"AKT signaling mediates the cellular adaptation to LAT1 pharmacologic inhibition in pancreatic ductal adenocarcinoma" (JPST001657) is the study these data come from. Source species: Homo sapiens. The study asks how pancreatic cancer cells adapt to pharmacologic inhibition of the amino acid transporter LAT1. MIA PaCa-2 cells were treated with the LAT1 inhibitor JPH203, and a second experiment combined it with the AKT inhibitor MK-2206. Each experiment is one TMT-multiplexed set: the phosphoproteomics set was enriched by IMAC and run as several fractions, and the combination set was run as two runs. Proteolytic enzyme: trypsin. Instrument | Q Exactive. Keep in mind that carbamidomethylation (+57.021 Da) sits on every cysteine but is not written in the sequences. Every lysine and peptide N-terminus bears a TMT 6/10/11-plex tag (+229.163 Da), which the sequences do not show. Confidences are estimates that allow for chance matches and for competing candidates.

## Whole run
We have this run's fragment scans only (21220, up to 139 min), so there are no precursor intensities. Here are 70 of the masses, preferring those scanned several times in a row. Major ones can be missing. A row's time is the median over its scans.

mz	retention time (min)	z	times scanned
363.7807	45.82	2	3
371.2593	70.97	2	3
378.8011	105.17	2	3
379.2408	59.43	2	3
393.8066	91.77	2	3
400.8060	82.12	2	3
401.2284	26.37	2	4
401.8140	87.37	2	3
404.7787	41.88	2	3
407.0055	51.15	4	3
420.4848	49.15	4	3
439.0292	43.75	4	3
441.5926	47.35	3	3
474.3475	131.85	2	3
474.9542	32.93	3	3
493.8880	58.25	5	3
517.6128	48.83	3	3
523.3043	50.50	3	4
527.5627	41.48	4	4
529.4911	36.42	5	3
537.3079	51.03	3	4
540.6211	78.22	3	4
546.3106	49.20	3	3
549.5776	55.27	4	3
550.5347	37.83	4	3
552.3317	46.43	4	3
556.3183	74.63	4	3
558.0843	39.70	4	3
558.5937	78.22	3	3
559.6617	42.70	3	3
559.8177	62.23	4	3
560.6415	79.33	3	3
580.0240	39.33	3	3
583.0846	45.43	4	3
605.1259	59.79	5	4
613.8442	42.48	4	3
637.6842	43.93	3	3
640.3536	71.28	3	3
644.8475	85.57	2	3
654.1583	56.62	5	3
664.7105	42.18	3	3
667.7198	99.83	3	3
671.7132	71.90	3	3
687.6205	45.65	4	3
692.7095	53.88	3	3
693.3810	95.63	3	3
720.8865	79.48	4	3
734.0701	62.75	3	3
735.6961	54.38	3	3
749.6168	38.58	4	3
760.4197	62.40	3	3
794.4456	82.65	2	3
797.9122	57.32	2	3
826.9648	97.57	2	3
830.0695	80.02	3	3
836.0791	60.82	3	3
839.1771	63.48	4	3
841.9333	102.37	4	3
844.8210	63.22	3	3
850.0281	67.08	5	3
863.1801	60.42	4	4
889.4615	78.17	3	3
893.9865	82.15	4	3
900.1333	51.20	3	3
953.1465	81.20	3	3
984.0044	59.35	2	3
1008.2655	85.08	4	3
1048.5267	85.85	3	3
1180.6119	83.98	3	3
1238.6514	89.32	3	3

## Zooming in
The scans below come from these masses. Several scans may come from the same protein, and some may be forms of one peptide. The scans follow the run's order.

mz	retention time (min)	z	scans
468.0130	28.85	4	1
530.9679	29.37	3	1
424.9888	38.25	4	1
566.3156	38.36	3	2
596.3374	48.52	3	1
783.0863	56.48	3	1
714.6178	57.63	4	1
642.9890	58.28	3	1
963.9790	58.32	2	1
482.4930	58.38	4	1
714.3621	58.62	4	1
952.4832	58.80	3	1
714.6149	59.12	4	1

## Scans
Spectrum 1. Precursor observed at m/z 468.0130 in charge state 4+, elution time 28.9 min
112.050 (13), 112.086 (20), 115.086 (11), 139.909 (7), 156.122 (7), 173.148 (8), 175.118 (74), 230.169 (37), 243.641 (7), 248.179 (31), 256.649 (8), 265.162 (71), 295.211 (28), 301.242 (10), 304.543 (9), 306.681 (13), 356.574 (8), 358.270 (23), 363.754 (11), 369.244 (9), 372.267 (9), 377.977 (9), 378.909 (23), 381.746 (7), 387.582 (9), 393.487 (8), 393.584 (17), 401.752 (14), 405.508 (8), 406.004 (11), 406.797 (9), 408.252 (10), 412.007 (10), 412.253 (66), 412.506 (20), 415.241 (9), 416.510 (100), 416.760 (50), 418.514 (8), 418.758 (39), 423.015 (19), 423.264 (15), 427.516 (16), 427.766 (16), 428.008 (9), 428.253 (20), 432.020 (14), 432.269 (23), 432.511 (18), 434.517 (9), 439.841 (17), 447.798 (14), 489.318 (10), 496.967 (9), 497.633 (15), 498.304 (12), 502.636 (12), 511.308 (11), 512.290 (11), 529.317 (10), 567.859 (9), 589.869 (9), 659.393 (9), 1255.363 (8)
Peak annotations:
175.118 → y1 +R
432.269 → y3 +TR
529.317 → y4 +P
265.162 → y4++
372.267 → b2++ +RK
304.543 → b4+++ +PA
415.241 → y3-NH3
511.308 → y4-H2O
512.290 → y4-NH3
256.649 → y4-NH3++
306.681 → y5-H3PO4++
363.754 → b2-NH3++
447.798 → b4-NH3++
112.086 → imm(R-NH3)
230.169 → intact tag
ID: RKPAM(+15.99)TT(+79.97)PTRR - confident
From: Protein SCAF11 (SCAF11, Q99590)

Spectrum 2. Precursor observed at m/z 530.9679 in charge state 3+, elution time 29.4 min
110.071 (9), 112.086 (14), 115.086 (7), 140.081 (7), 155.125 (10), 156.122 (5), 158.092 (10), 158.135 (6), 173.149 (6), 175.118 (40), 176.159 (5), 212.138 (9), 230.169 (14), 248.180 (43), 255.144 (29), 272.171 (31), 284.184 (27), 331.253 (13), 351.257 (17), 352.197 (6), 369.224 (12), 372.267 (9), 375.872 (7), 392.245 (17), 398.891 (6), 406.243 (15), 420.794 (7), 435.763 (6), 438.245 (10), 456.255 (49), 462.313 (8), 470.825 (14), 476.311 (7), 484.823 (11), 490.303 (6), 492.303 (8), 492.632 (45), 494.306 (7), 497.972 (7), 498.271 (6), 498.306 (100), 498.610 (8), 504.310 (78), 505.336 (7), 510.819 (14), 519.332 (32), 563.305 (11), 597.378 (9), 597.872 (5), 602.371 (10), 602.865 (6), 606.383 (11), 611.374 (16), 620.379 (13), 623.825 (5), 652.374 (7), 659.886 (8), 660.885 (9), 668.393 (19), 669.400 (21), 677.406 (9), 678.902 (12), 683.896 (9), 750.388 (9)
Peak annotations:
175.118 → y1 +R
272.171 → y2 +P
456.255 → y4 +PS
372.267 → b2++ +KR
420.794 → b3++ +P
484.823 → b4++ +Q
158.092 → y1-NH3
255.144 → y2-NH3
438.245 → y4-H2O
750.388 → y7-H3PO4
476.311 → b4-NH3++
519.332 → b5-H3PO4++
611.374 → b7-H3PO4++
498.306 → prec-H3PO4+++
112.086 → imm(R-NH3)
230.169 → intact tag
ID: KRPQS(+79.97)PSPR - confident
From: Protein SCAF11 (SCAF11, Q99590)

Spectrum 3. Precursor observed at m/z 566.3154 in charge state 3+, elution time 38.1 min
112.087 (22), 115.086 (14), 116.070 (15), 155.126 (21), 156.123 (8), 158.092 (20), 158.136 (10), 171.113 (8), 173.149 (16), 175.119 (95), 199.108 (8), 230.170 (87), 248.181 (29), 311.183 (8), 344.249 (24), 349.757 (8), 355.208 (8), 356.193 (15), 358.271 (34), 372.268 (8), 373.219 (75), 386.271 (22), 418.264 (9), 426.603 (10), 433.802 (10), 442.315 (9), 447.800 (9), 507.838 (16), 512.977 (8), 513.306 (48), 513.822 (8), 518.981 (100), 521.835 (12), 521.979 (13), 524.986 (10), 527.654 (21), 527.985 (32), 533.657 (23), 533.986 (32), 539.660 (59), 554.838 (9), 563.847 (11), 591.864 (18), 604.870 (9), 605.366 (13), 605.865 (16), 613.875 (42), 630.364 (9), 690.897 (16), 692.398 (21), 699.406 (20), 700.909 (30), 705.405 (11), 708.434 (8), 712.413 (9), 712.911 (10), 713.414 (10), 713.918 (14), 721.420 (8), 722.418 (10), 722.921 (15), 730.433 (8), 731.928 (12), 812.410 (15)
Peak annotations:
175.119 → y1 +R
373.219 → y3 +PT
386.271 → b1 +R
372.268 → b2++ +K
521.835 → b5++ +PAM
158.092 → y1-NH3
355.208 → y3-H2O
356.193 → y3-NH3
447.800 → b4-NH3++
563.847 → b6-NH3++
613.875 → b7-H3PO4++
533.657 → prec-H3PO4+++
112.087 → imm(R-NH3)
230.170 → intact tag
533.986 → prec-H3PO4+++ isotope
ID: RKPAMTT(+79.97)PTR - confident
From: Protein SCAF11 (SCAF11, Q99590)

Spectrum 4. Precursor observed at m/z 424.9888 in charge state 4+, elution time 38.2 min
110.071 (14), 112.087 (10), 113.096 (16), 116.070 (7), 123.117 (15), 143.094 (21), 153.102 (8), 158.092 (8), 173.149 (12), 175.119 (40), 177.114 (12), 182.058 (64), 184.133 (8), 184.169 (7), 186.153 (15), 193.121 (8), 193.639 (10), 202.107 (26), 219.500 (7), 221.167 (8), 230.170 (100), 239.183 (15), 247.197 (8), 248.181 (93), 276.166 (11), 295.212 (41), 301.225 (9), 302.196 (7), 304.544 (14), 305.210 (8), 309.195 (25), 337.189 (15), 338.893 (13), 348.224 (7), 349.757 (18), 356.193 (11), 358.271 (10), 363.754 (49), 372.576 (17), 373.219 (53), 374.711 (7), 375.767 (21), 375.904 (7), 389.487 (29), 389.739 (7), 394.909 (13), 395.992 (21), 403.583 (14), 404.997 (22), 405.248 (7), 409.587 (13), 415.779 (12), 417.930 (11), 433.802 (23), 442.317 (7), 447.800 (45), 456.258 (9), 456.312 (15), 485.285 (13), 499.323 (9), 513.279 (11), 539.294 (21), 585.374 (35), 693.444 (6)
Peak annotations:
175.119 → y1 +R
276.166 → y2 +T
373.219 → y3 +P
193.639 → b1++ +R
456.312 → b4++ +KPA
304.544 → b4+++
348.224 → b5+++ +M
158.092 → y1-NH3
356.193 → y3-NH3
456.258 → y4-H3PO4
363.754 → b2-NH3++
447.800 → b4-NH3++
112.087 → imm(R-NH3)
230.170 → intact tag
ID: RKPAMTT(+79.97)PTR - probable; else RKPAMT(+79.97)TPTR - unlikely
The site of the modification is ambiguous.
From: Protein SCAF11 (SCAF11, Q99590)

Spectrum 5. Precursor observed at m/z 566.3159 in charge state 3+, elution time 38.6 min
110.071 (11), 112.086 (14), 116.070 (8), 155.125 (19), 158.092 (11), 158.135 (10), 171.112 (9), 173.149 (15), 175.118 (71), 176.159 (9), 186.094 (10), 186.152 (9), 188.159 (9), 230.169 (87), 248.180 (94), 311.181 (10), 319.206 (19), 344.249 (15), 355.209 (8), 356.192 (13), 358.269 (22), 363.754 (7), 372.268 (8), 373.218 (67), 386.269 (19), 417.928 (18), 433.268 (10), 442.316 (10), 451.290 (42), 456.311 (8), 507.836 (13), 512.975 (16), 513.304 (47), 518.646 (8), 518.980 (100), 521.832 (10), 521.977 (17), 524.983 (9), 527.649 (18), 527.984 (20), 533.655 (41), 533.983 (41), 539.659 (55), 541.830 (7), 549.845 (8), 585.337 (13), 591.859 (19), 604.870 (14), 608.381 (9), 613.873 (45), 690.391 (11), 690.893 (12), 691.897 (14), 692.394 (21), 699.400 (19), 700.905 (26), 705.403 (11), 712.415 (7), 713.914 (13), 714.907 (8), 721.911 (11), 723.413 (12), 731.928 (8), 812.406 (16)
Same neutral mass as scan 4, at another charge and at about the same time. Recurring here: that scan's b4++, y1 and y3.
Peak annotations:
175.118 → y1 +R
373.218 → y3 +PT
386.269 → b1 +R
372.268 → b2++ +K
456.311 → b4++ +PA
521.832 → b5++ +M
158.092 → y1-NH3
355.209 → y3-H2O
356.192 → y3-NH3
363.754 → b2-NH3++
613.873 → b7-H3PO4++
533.655 → prec-H3PO4+++
112.086 → imm(R-NH3)
230.169 → intact tag
ID: RKPAMTT(+79.97)PTR - probable
From: Protein SCAF11 (SCAF11, Q99590)

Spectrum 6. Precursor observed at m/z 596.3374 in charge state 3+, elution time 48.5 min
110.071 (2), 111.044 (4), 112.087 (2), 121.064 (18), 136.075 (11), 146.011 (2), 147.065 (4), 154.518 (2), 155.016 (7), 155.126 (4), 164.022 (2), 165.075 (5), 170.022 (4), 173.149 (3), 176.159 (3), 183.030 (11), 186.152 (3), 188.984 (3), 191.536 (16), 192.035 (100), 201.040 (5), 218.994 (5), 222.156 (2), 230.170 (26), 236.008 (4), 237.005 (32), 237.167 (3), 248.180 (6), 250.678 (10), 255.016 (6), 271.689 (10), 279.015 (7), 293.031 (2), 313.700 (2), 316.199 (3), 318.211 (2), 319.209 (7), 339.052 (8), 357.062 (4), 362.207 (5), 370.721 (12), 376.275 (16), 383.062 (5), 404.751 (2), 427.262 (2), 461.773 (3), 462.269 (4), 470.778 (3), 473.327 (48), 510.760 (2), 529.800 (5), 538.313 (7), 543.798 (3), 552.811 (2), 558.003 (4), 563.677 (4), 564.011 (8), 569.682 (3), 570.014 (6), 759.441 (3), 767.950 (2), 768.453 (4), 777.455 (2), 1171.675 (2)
Peak annotations:
376.275 → y1 +K
473.327 → y2 +P
237.167 → y2++
271.689 → b2++ +RR
370.721 → b4-H3PO4++
427.262 → b5-H3PO4++
470.778 → b6-H3PO4++
510.760 → b6-H2O++
563.677 → prec-H3PO4+++
112.087 → imm(R-NH3)
136.075 → imm(Y)
230.170 → intact tag
564.011 → prec-H3PO4+++ isotope
ID: RRES(+79.97)LSYIPK - confident
From: Pleckstrin homology domain-containing family G member 3 (PLEKHG3, A1L390)

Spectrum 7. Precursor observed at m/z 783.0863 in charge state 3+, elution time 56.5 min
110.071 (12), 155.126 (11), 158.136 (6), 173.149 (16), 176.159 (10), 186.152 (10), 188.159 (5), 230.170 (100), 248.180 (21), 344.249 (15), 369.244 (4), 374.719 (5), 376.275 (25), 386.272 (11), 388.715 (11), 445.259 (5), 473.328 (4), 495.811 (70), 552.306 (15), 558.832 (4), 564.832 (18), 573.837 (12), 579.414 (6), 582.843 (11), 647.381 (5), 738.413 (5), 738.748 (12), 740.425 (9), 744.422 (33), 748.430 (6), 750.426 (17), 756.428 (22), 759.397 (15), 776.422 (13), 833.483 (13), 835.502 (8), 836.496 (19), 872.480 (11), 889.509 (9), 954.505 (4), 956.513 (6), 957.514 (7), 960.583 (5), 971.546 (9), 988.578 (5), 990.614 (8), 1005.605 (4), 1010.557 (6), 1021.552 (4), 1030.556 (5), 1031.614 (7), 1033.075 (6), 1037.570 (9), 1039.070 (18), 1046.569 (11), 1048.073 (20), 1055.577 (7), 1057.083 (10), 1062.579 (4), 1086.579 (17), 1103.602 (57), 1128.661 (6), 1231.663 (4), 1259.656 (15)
Peak annotations:
376.275 → y1 +K
990.614 → y4 +PCK
495.811 → y4++
386.272 → b1 +R
647.381 → b3 +NF
776.422 → b4 +E
388.715 → b4++
889.509 → b5 +L
445.259 → b5++
988.578 → b6 +V
1103.602 → b7 +D
552.306 → b7++
573.837 → y6-H3PO4++
759.397 → b4-NH3
872.480 → b5-NH3
971.546 → b6-NH3
1086.579 → b7-NH3
1259.656 → b9-H3PO4
748.430 → a4
960.583 → a6
750.426 → prec-H3PO4+++
230.170 → intact tag
ID: RNFELVDSS(+79.97)PCKK - probable
From: Serine/threonine-protein kinase greatwall (MASTL, Q96GX5)

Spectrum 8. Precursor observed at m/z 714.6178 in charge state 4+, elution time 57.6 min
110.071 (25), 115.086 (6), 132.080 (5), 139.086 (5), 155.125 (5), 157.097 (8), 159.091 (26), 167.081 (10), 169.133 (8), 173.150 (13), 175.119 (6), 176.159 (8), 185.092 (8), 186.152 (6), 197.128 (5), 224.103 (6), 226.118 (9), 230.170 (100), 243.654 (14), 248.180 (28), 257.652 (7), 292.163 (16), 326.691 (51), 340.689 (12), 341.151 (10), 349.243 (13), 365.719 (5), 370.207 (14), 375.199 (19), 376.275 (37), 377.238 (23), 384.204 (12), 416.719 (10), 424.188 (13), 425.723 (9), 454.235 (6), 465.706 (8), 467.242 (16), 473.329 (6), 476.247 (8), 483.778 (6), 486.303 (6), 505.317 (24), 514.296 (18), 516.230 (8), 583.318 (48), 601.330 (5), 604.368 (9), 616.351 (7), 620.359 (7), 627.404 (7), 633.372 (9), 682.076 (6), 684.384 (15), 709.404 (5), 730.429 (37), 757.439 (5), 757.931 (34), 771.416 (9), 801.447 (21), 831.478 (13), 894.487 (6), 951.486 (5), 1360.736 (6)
Peak annotations:
376.275 → y1 +K
505.317 → y2 +E
633.372 → y3 +Q
730.429 → y4 +P
365.719 → y4++
831.478 → y5 +T
709.404 → y8++ +NKD
757.931 → y9++ +P
801.447 → y10++ +S
894.487 → y11++ +W
377.238 → b1 +F
514.296 → b2 +H
257.652 → b2++
341.151 → b3++ +S(+79.97)
616.351 → y3-NH3
583.318 → b3-H3PO4
292.163 → b3-H3PO4++
340.689 → b4-H3PO4++
384.204 → b5-H3PO4++
424.188 → b5-H2O++
349.243 → a1
486.303 → a2
157.097 → int PS-CO
167.081 → int PS-H2O
185.092 → int PS
226.118 → int PQ
684.384 → int PNKD
110.071 → imm(H)
159.091 → imm(W)
230.170 → intact tag
ID: FHS(+79.97)PSTTWSPNKDTPQEK at M+1 - confident
From: Protein SCAF11 (SCAF11, Q99590)

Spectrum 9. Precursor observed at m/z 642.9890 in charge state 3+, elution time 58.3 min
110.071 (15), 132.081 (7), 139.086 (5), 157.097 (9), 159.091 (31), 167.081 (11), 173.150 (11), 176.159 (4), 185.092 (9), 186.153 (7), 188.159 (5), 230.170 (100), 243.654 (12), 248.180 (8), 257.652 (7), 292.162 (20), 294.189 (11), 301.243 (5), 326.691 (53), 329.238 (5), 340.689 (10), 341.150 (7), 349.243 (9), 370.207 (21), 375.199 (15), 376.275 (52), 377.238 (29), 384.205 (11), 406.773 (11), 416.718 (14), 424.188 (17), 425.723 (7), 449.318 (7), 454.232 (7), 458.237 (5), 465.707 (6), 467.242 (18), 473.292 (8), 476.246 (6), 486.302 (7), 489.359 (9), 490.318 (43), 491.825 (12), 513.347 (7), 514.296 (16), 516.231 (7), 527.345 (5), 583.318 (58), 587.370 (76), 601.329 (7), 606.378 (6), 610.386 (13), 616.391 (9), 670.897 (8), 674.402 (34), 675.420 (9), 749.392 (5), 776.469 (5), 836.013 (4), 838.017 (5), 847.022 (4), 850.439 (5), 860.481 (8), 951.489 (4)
Peak annotations:
376.275 → y1 +K
490.318 → y2 +N
587.370 → y3 +P
294.189 → y3++
674.402 → y4 +S
860.481 → y5 +W
377.238 → b1 +F
514.296 → b2 +H
257.652 → b2++
341.150 → b3++ +S(+79.97)
473.292 → y2-NH3
583.318 → b3-H3PO4
292.162 → b3-H3PO4++
340.689 → b4-H3PO4++
384.205 → b5-H3PO4++
424.188 → b5-H2O++
349.243 → a1
486.302 → a2
157.097 → int PS-CO
167.081 → int PS-H2O
185.092 → int PS
110.071 → imm(H)
159.091 → imm(W)
230.170 → intact tag
ID: FHS(+79.97)PSTTWSPNK - confident
From: Protein SCAF11 (SCAF11, Q99590)

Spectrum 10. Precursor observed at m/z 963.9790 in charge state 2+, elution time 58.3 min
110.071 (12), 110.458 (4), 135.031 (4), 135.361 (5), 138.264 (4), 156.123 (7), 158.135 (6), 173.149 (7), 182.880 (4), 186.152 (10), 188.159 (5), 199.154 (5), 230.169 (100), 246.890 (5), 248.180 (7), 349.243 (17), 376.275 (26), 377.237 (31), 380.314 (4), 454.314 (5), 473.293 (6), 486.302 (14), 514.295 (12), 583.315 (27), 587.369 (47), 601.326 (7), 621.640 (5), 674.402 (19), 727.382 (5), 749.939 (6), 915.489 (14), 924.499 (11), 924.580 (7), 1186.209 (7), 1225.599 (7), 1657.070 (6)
Peak annotations:
376.275 → y1 +K
587.369 → y3 +PN
674.402 → y4 +S
377.237 → b1 +F
514.295 → b2 +H
601.326 → b3 +S
473.293 → y2-NH3
583.315 → b3-H2O
349.243 → a1
486.302 → a2
110.071 → imm(H)
230.169 → intact tag
ID: FHSPS(+79.97)TTWSPNK - unlikely; else FHSPST(+79.97)TWSPNK - unlikely; else FHS(+79.97)PSTTWSPNK - unlikely; else FHSPSTT(+79.97)WSPNK - unlikely
The site of the modification is ambiguous.
From: Protein SCAF11 (SCAF11, Q99590)

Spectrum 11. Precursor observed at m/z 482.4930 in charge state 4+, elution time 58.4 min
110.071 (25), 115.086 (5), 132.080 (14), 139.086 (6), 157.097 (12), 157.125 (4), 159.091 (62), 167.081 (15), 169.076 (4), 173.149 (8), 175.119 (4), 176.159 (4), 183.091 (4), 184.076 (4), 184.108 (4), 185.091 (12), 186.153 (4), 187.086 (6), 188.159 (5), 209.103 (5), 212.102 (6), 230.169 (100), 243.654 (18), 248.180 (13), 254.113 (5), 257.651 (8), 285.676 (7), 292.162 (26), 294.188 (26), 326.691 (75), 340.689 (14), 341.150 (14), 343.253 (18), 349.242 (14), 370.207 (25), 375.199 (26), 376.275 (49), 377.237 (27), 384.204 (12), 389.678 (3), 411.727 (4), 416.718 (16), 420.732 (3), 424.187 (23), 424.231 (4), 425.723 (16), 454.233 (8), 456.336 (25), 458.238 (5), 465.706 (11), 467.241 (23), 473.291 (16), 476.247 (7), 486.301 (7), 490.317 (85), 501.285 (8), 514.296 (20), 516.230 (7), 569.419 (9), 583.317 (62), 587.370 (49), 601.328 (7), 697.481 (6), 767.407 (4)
The same neutral mass as scan 9, in a different charge state and at about the same time. Shared peaks include scan 9's b1, b2, b2++, b3++, y1, y2, y3 and y3++.
Peak annotations:
376.275 → y1 +K
490.317 → y2 +N
587.370 → y3 +P
294.188 → y3++
377.237 → b1 +F
514.296 → b2 +H
257.651 → b2++
341.150 → b3++ +S(+79.97)
389.678 → b4++ +P
473.291 → y2-NH3
285.676 → y3-NH3++
583.317 → b3-H3PO4
292.162 → b3-H3PO4++
340.689 → b4-H3PO4++
767.407 → b5-H3PO4
384.204 → b5-H3PO4++
424.187 → b5-H2O++
349.242 → a1
486.301 → a2
157.097 → int PS-CO
167.081 → int PS-H2O
184.108 → int PN-CO
185.091 → int PS
212.102 → int PN
110.071 → imm(H)
159.091 → imm(W)
230.169 → intact tag
ID: FHS(+79.97)PSTTWSPNK - confident
From: Protein SCAF11 (SCAF11, Q99590)

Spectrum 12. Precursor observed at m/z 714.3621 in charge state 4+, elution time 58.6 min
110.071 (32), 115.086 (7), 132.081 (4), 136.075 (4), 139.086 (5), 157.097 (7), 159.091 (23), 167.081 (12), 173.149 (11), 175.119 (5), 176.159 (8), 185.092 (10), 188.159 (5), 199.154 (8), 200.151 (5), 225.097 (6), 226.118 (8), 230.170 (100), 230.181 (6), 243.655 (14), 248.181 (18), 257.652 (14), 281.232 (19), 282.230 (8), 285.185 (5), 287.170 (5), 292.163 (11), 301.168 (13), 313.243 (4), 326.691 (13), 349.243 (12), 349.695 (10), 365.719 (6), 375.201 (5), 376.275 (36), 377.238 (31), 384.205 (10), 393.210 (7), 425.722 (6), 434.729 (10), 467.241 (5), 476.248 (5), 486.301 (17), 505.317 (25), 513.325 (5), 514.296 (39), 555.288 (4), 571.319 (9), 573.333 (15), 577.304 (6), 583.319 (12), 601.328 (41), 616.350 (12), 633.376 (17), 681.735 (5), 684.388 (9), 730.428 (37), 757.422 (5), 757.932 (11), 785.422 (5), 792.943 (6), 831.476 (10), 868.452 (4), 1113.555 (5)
Peak annotations:
376.275 → y1 +K
505.317 → y2 +E
633.376 → y3 +Q
730.428 → y4 +P
365.719 → y4++
831.476 → y5 +T
757.932 → y9++
377.238 → b1 +F
514.296 → b2 +H
257.652 → b2++
601.328 → b3 +S
301.168 → b3++
349.695 → b4++ +P
393.210 → b5++ +S
616.350 → y3-NH3
583.319 → b3-H2O
292.163 → b3-H2O++
384.205 → b5-H2O++
868.452 → b6-H3PO4
434.729 → b6-H3PO4++
349.243 → a1
486.301 → a2
573.333 → a3
157.097 → int SP-CO
167.081 → int SP-H2O
185.092 → int SP
225.097 → int HS
226.118 → int PQ
684.388 → int PNKD
110.071 → imm(H)
159.091 → imm(W)
230.170 → intact tag
ID: FHSPST(+79.97)TWSPNKDTPQEK - possible; else FHSPS(+79.97)TTWSPNKDTPQEK - unlikely; else FHSPSTTWS(+79.97)PNKDTPQEK - unlikely; else FHSPSTT(+79.97)WSPNKDTPQEK - unlikely
The site of the modification is ambiguous.
From: Protein SCAF11 (SCAF11, Q99590)

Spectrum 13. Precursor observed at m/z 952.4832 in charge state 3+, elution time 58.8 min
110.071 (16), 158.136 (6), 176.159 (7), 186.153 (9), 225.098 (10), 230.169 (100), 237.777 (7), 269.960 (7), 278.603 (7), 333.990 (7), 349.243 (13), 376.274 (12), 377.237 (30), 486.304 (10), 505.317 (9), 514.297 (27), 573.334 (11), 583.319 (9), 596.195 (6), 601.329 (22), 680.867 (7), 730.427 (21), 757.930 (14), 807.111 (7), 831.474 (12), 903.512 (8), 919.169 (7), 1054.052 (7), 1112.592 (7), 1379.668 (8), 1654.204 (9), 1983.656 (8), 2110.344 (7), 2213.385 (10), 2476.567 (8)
Peak annotations:
376.274 → y1 +K
505.317 → y2 +E
730.427 → y4 +PQ
831.474 → y5 +T
757.930 → y9++
377.237 → b1 +F
514.297 → b2 +H
601.329 → b3 +S
583.319 → b3-H2O
349.243 → a1
486.304 → a2
573.334 → a3
225.098 → int HS
110.071 → imm(H)
230.169 → intact tag
ID: FHSPSTTWS(+79.97)PNKDTPQEK at M+1 - possible; else FHSPS(+79.97)TTWSPNKDTPQEK at M+1 - unlikely; else FHSPST(+79.97)TWSPNKDTPQEK at M+1 - unlikely; else FHSPSTT(+79.97)WSPNKDTPQEK at M+1 - unlikely
The site of the modification is ambiguous.
From: Protein SCAF11 (SCAF11, Q99590)

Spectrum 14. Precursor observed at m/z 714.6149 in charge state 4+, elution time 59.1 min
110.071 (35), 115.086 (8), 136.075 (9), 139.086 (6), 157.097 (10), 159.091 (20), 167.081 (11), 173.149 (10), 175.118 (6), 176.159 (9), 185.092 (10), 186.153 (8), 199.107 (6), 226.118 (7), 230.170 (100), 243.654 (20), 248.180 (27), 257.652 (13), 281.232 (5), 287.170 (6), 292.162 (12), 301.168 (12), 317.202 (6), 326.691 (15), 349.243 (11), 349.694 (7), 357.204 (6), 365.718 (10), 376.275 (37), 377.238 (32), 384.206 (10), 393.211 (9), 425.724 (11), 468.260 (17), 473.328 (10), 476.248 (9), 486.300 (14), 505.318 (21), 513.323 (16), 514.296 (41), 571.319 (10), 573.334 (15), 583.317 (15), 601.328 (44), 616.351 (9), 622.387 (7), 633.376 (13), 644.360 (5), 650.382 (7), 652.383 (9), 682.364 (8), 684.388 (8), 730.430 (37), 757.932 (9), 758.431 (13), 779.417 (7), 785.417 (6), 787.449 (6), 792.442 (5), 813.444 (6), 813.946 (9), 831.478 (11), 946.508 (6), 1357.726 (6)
Peak annotations:
376.275 → y1 +K
505.318 → y2 +E
633.376 → y3 +Q
730.430 → y4 +P
365.718 → y4++
831.478 → y5 +T
946.508 → y6 +D
652.383 → y7++ +K
757.932 → y9++ +PN
377.238 → b1 +F
514.296 → b2 +H
257.652 → b2++
601.328 → b3 +S
301.168 → b3++
349.694 → b4++ +P
785.417 → b5 +S
393.211 → b5++
616.351 → y3-NH3
357.204 → y4-NH3++
792.442 → y10-H3PO4++
583.317 → b3-H2O
292.162 → b3-H2O++
384.206 → b5-H2O++
349.243 → a1
486.300 → a2
573.334 → a3
157.097 → int SP-CO
167.081 → int SP-H2O
185.092 → int SP
199.107 → int TP
226.118 → int PQ
684.388 → int PNKD
110.071 → imm(H)
159.091 → imm(W)
230.170 → intact tag
758.431 → y9++ isotope
ID: FHSPSTTWS(+79.97)PNKDTPQEK at M+1 - probable; else FHSPST(+79.97)TWSPNKDTPQEK at M+1 - unlikely
The site of the modification is ambiguous.
From: Protein SCAF11 (SCAF11, Q99590)

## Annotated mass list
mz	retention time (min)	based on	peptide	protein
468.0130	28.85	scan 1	RKPAM(+15.99)TT(+79.97)PTRR	SCAF11
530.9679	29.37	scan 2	KRPQS(+79.97)PSPR	SCAF11
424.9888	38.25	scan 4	RKPAMTT(+79.97)PTR (site uncertain)	SCAF11
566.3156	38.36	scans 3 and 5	RKPAMTT(+79.97)PTR	SCAF11
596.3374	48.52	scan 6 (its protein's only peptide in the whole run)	RRES(+79.97)LSYIPK	PLEKHG3 (rests on one peptide)
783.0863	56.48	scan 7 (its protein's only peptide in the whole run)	RNFELVDSS(+79.97)PCKK	MASTL (rests on one peptide)
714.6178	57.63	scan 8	FHS(+79.97)PSTTWSPNKDTPQEK at M+1	SCAF11
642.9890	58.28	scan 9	FHS(+79.97)PSTTWSPNK	SCAF11
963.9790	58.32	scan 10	FHSPS(+79.97)TTWSPNK (site uncertain)	SCAF11
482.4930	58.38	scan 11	FHS(+79.97)PSTTWSPNK	SCAF11
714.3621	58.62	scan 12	FHSPST(+79.97)TWSPNKDTPQEK (site uncertain)	SCAF11
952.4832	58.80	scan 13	FHSPSTTWS(+79.97)PNKDTPQEK at M+1 (site uncertain)	SCAF11
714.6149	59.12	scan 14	FHSPSTTWS(+79.97)PNKDTPQEK at M+1 (site uncertain)	SCAF11

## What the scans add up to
- Scans 1, 2, 3, 4, 5, 8, 9, 10, 11, 12, 13 and 14: 5 peptides of Protein SCAF11 (SCAF11, Q99590). These scans cover residues 312-322 and 794-820 of its 1463 residues.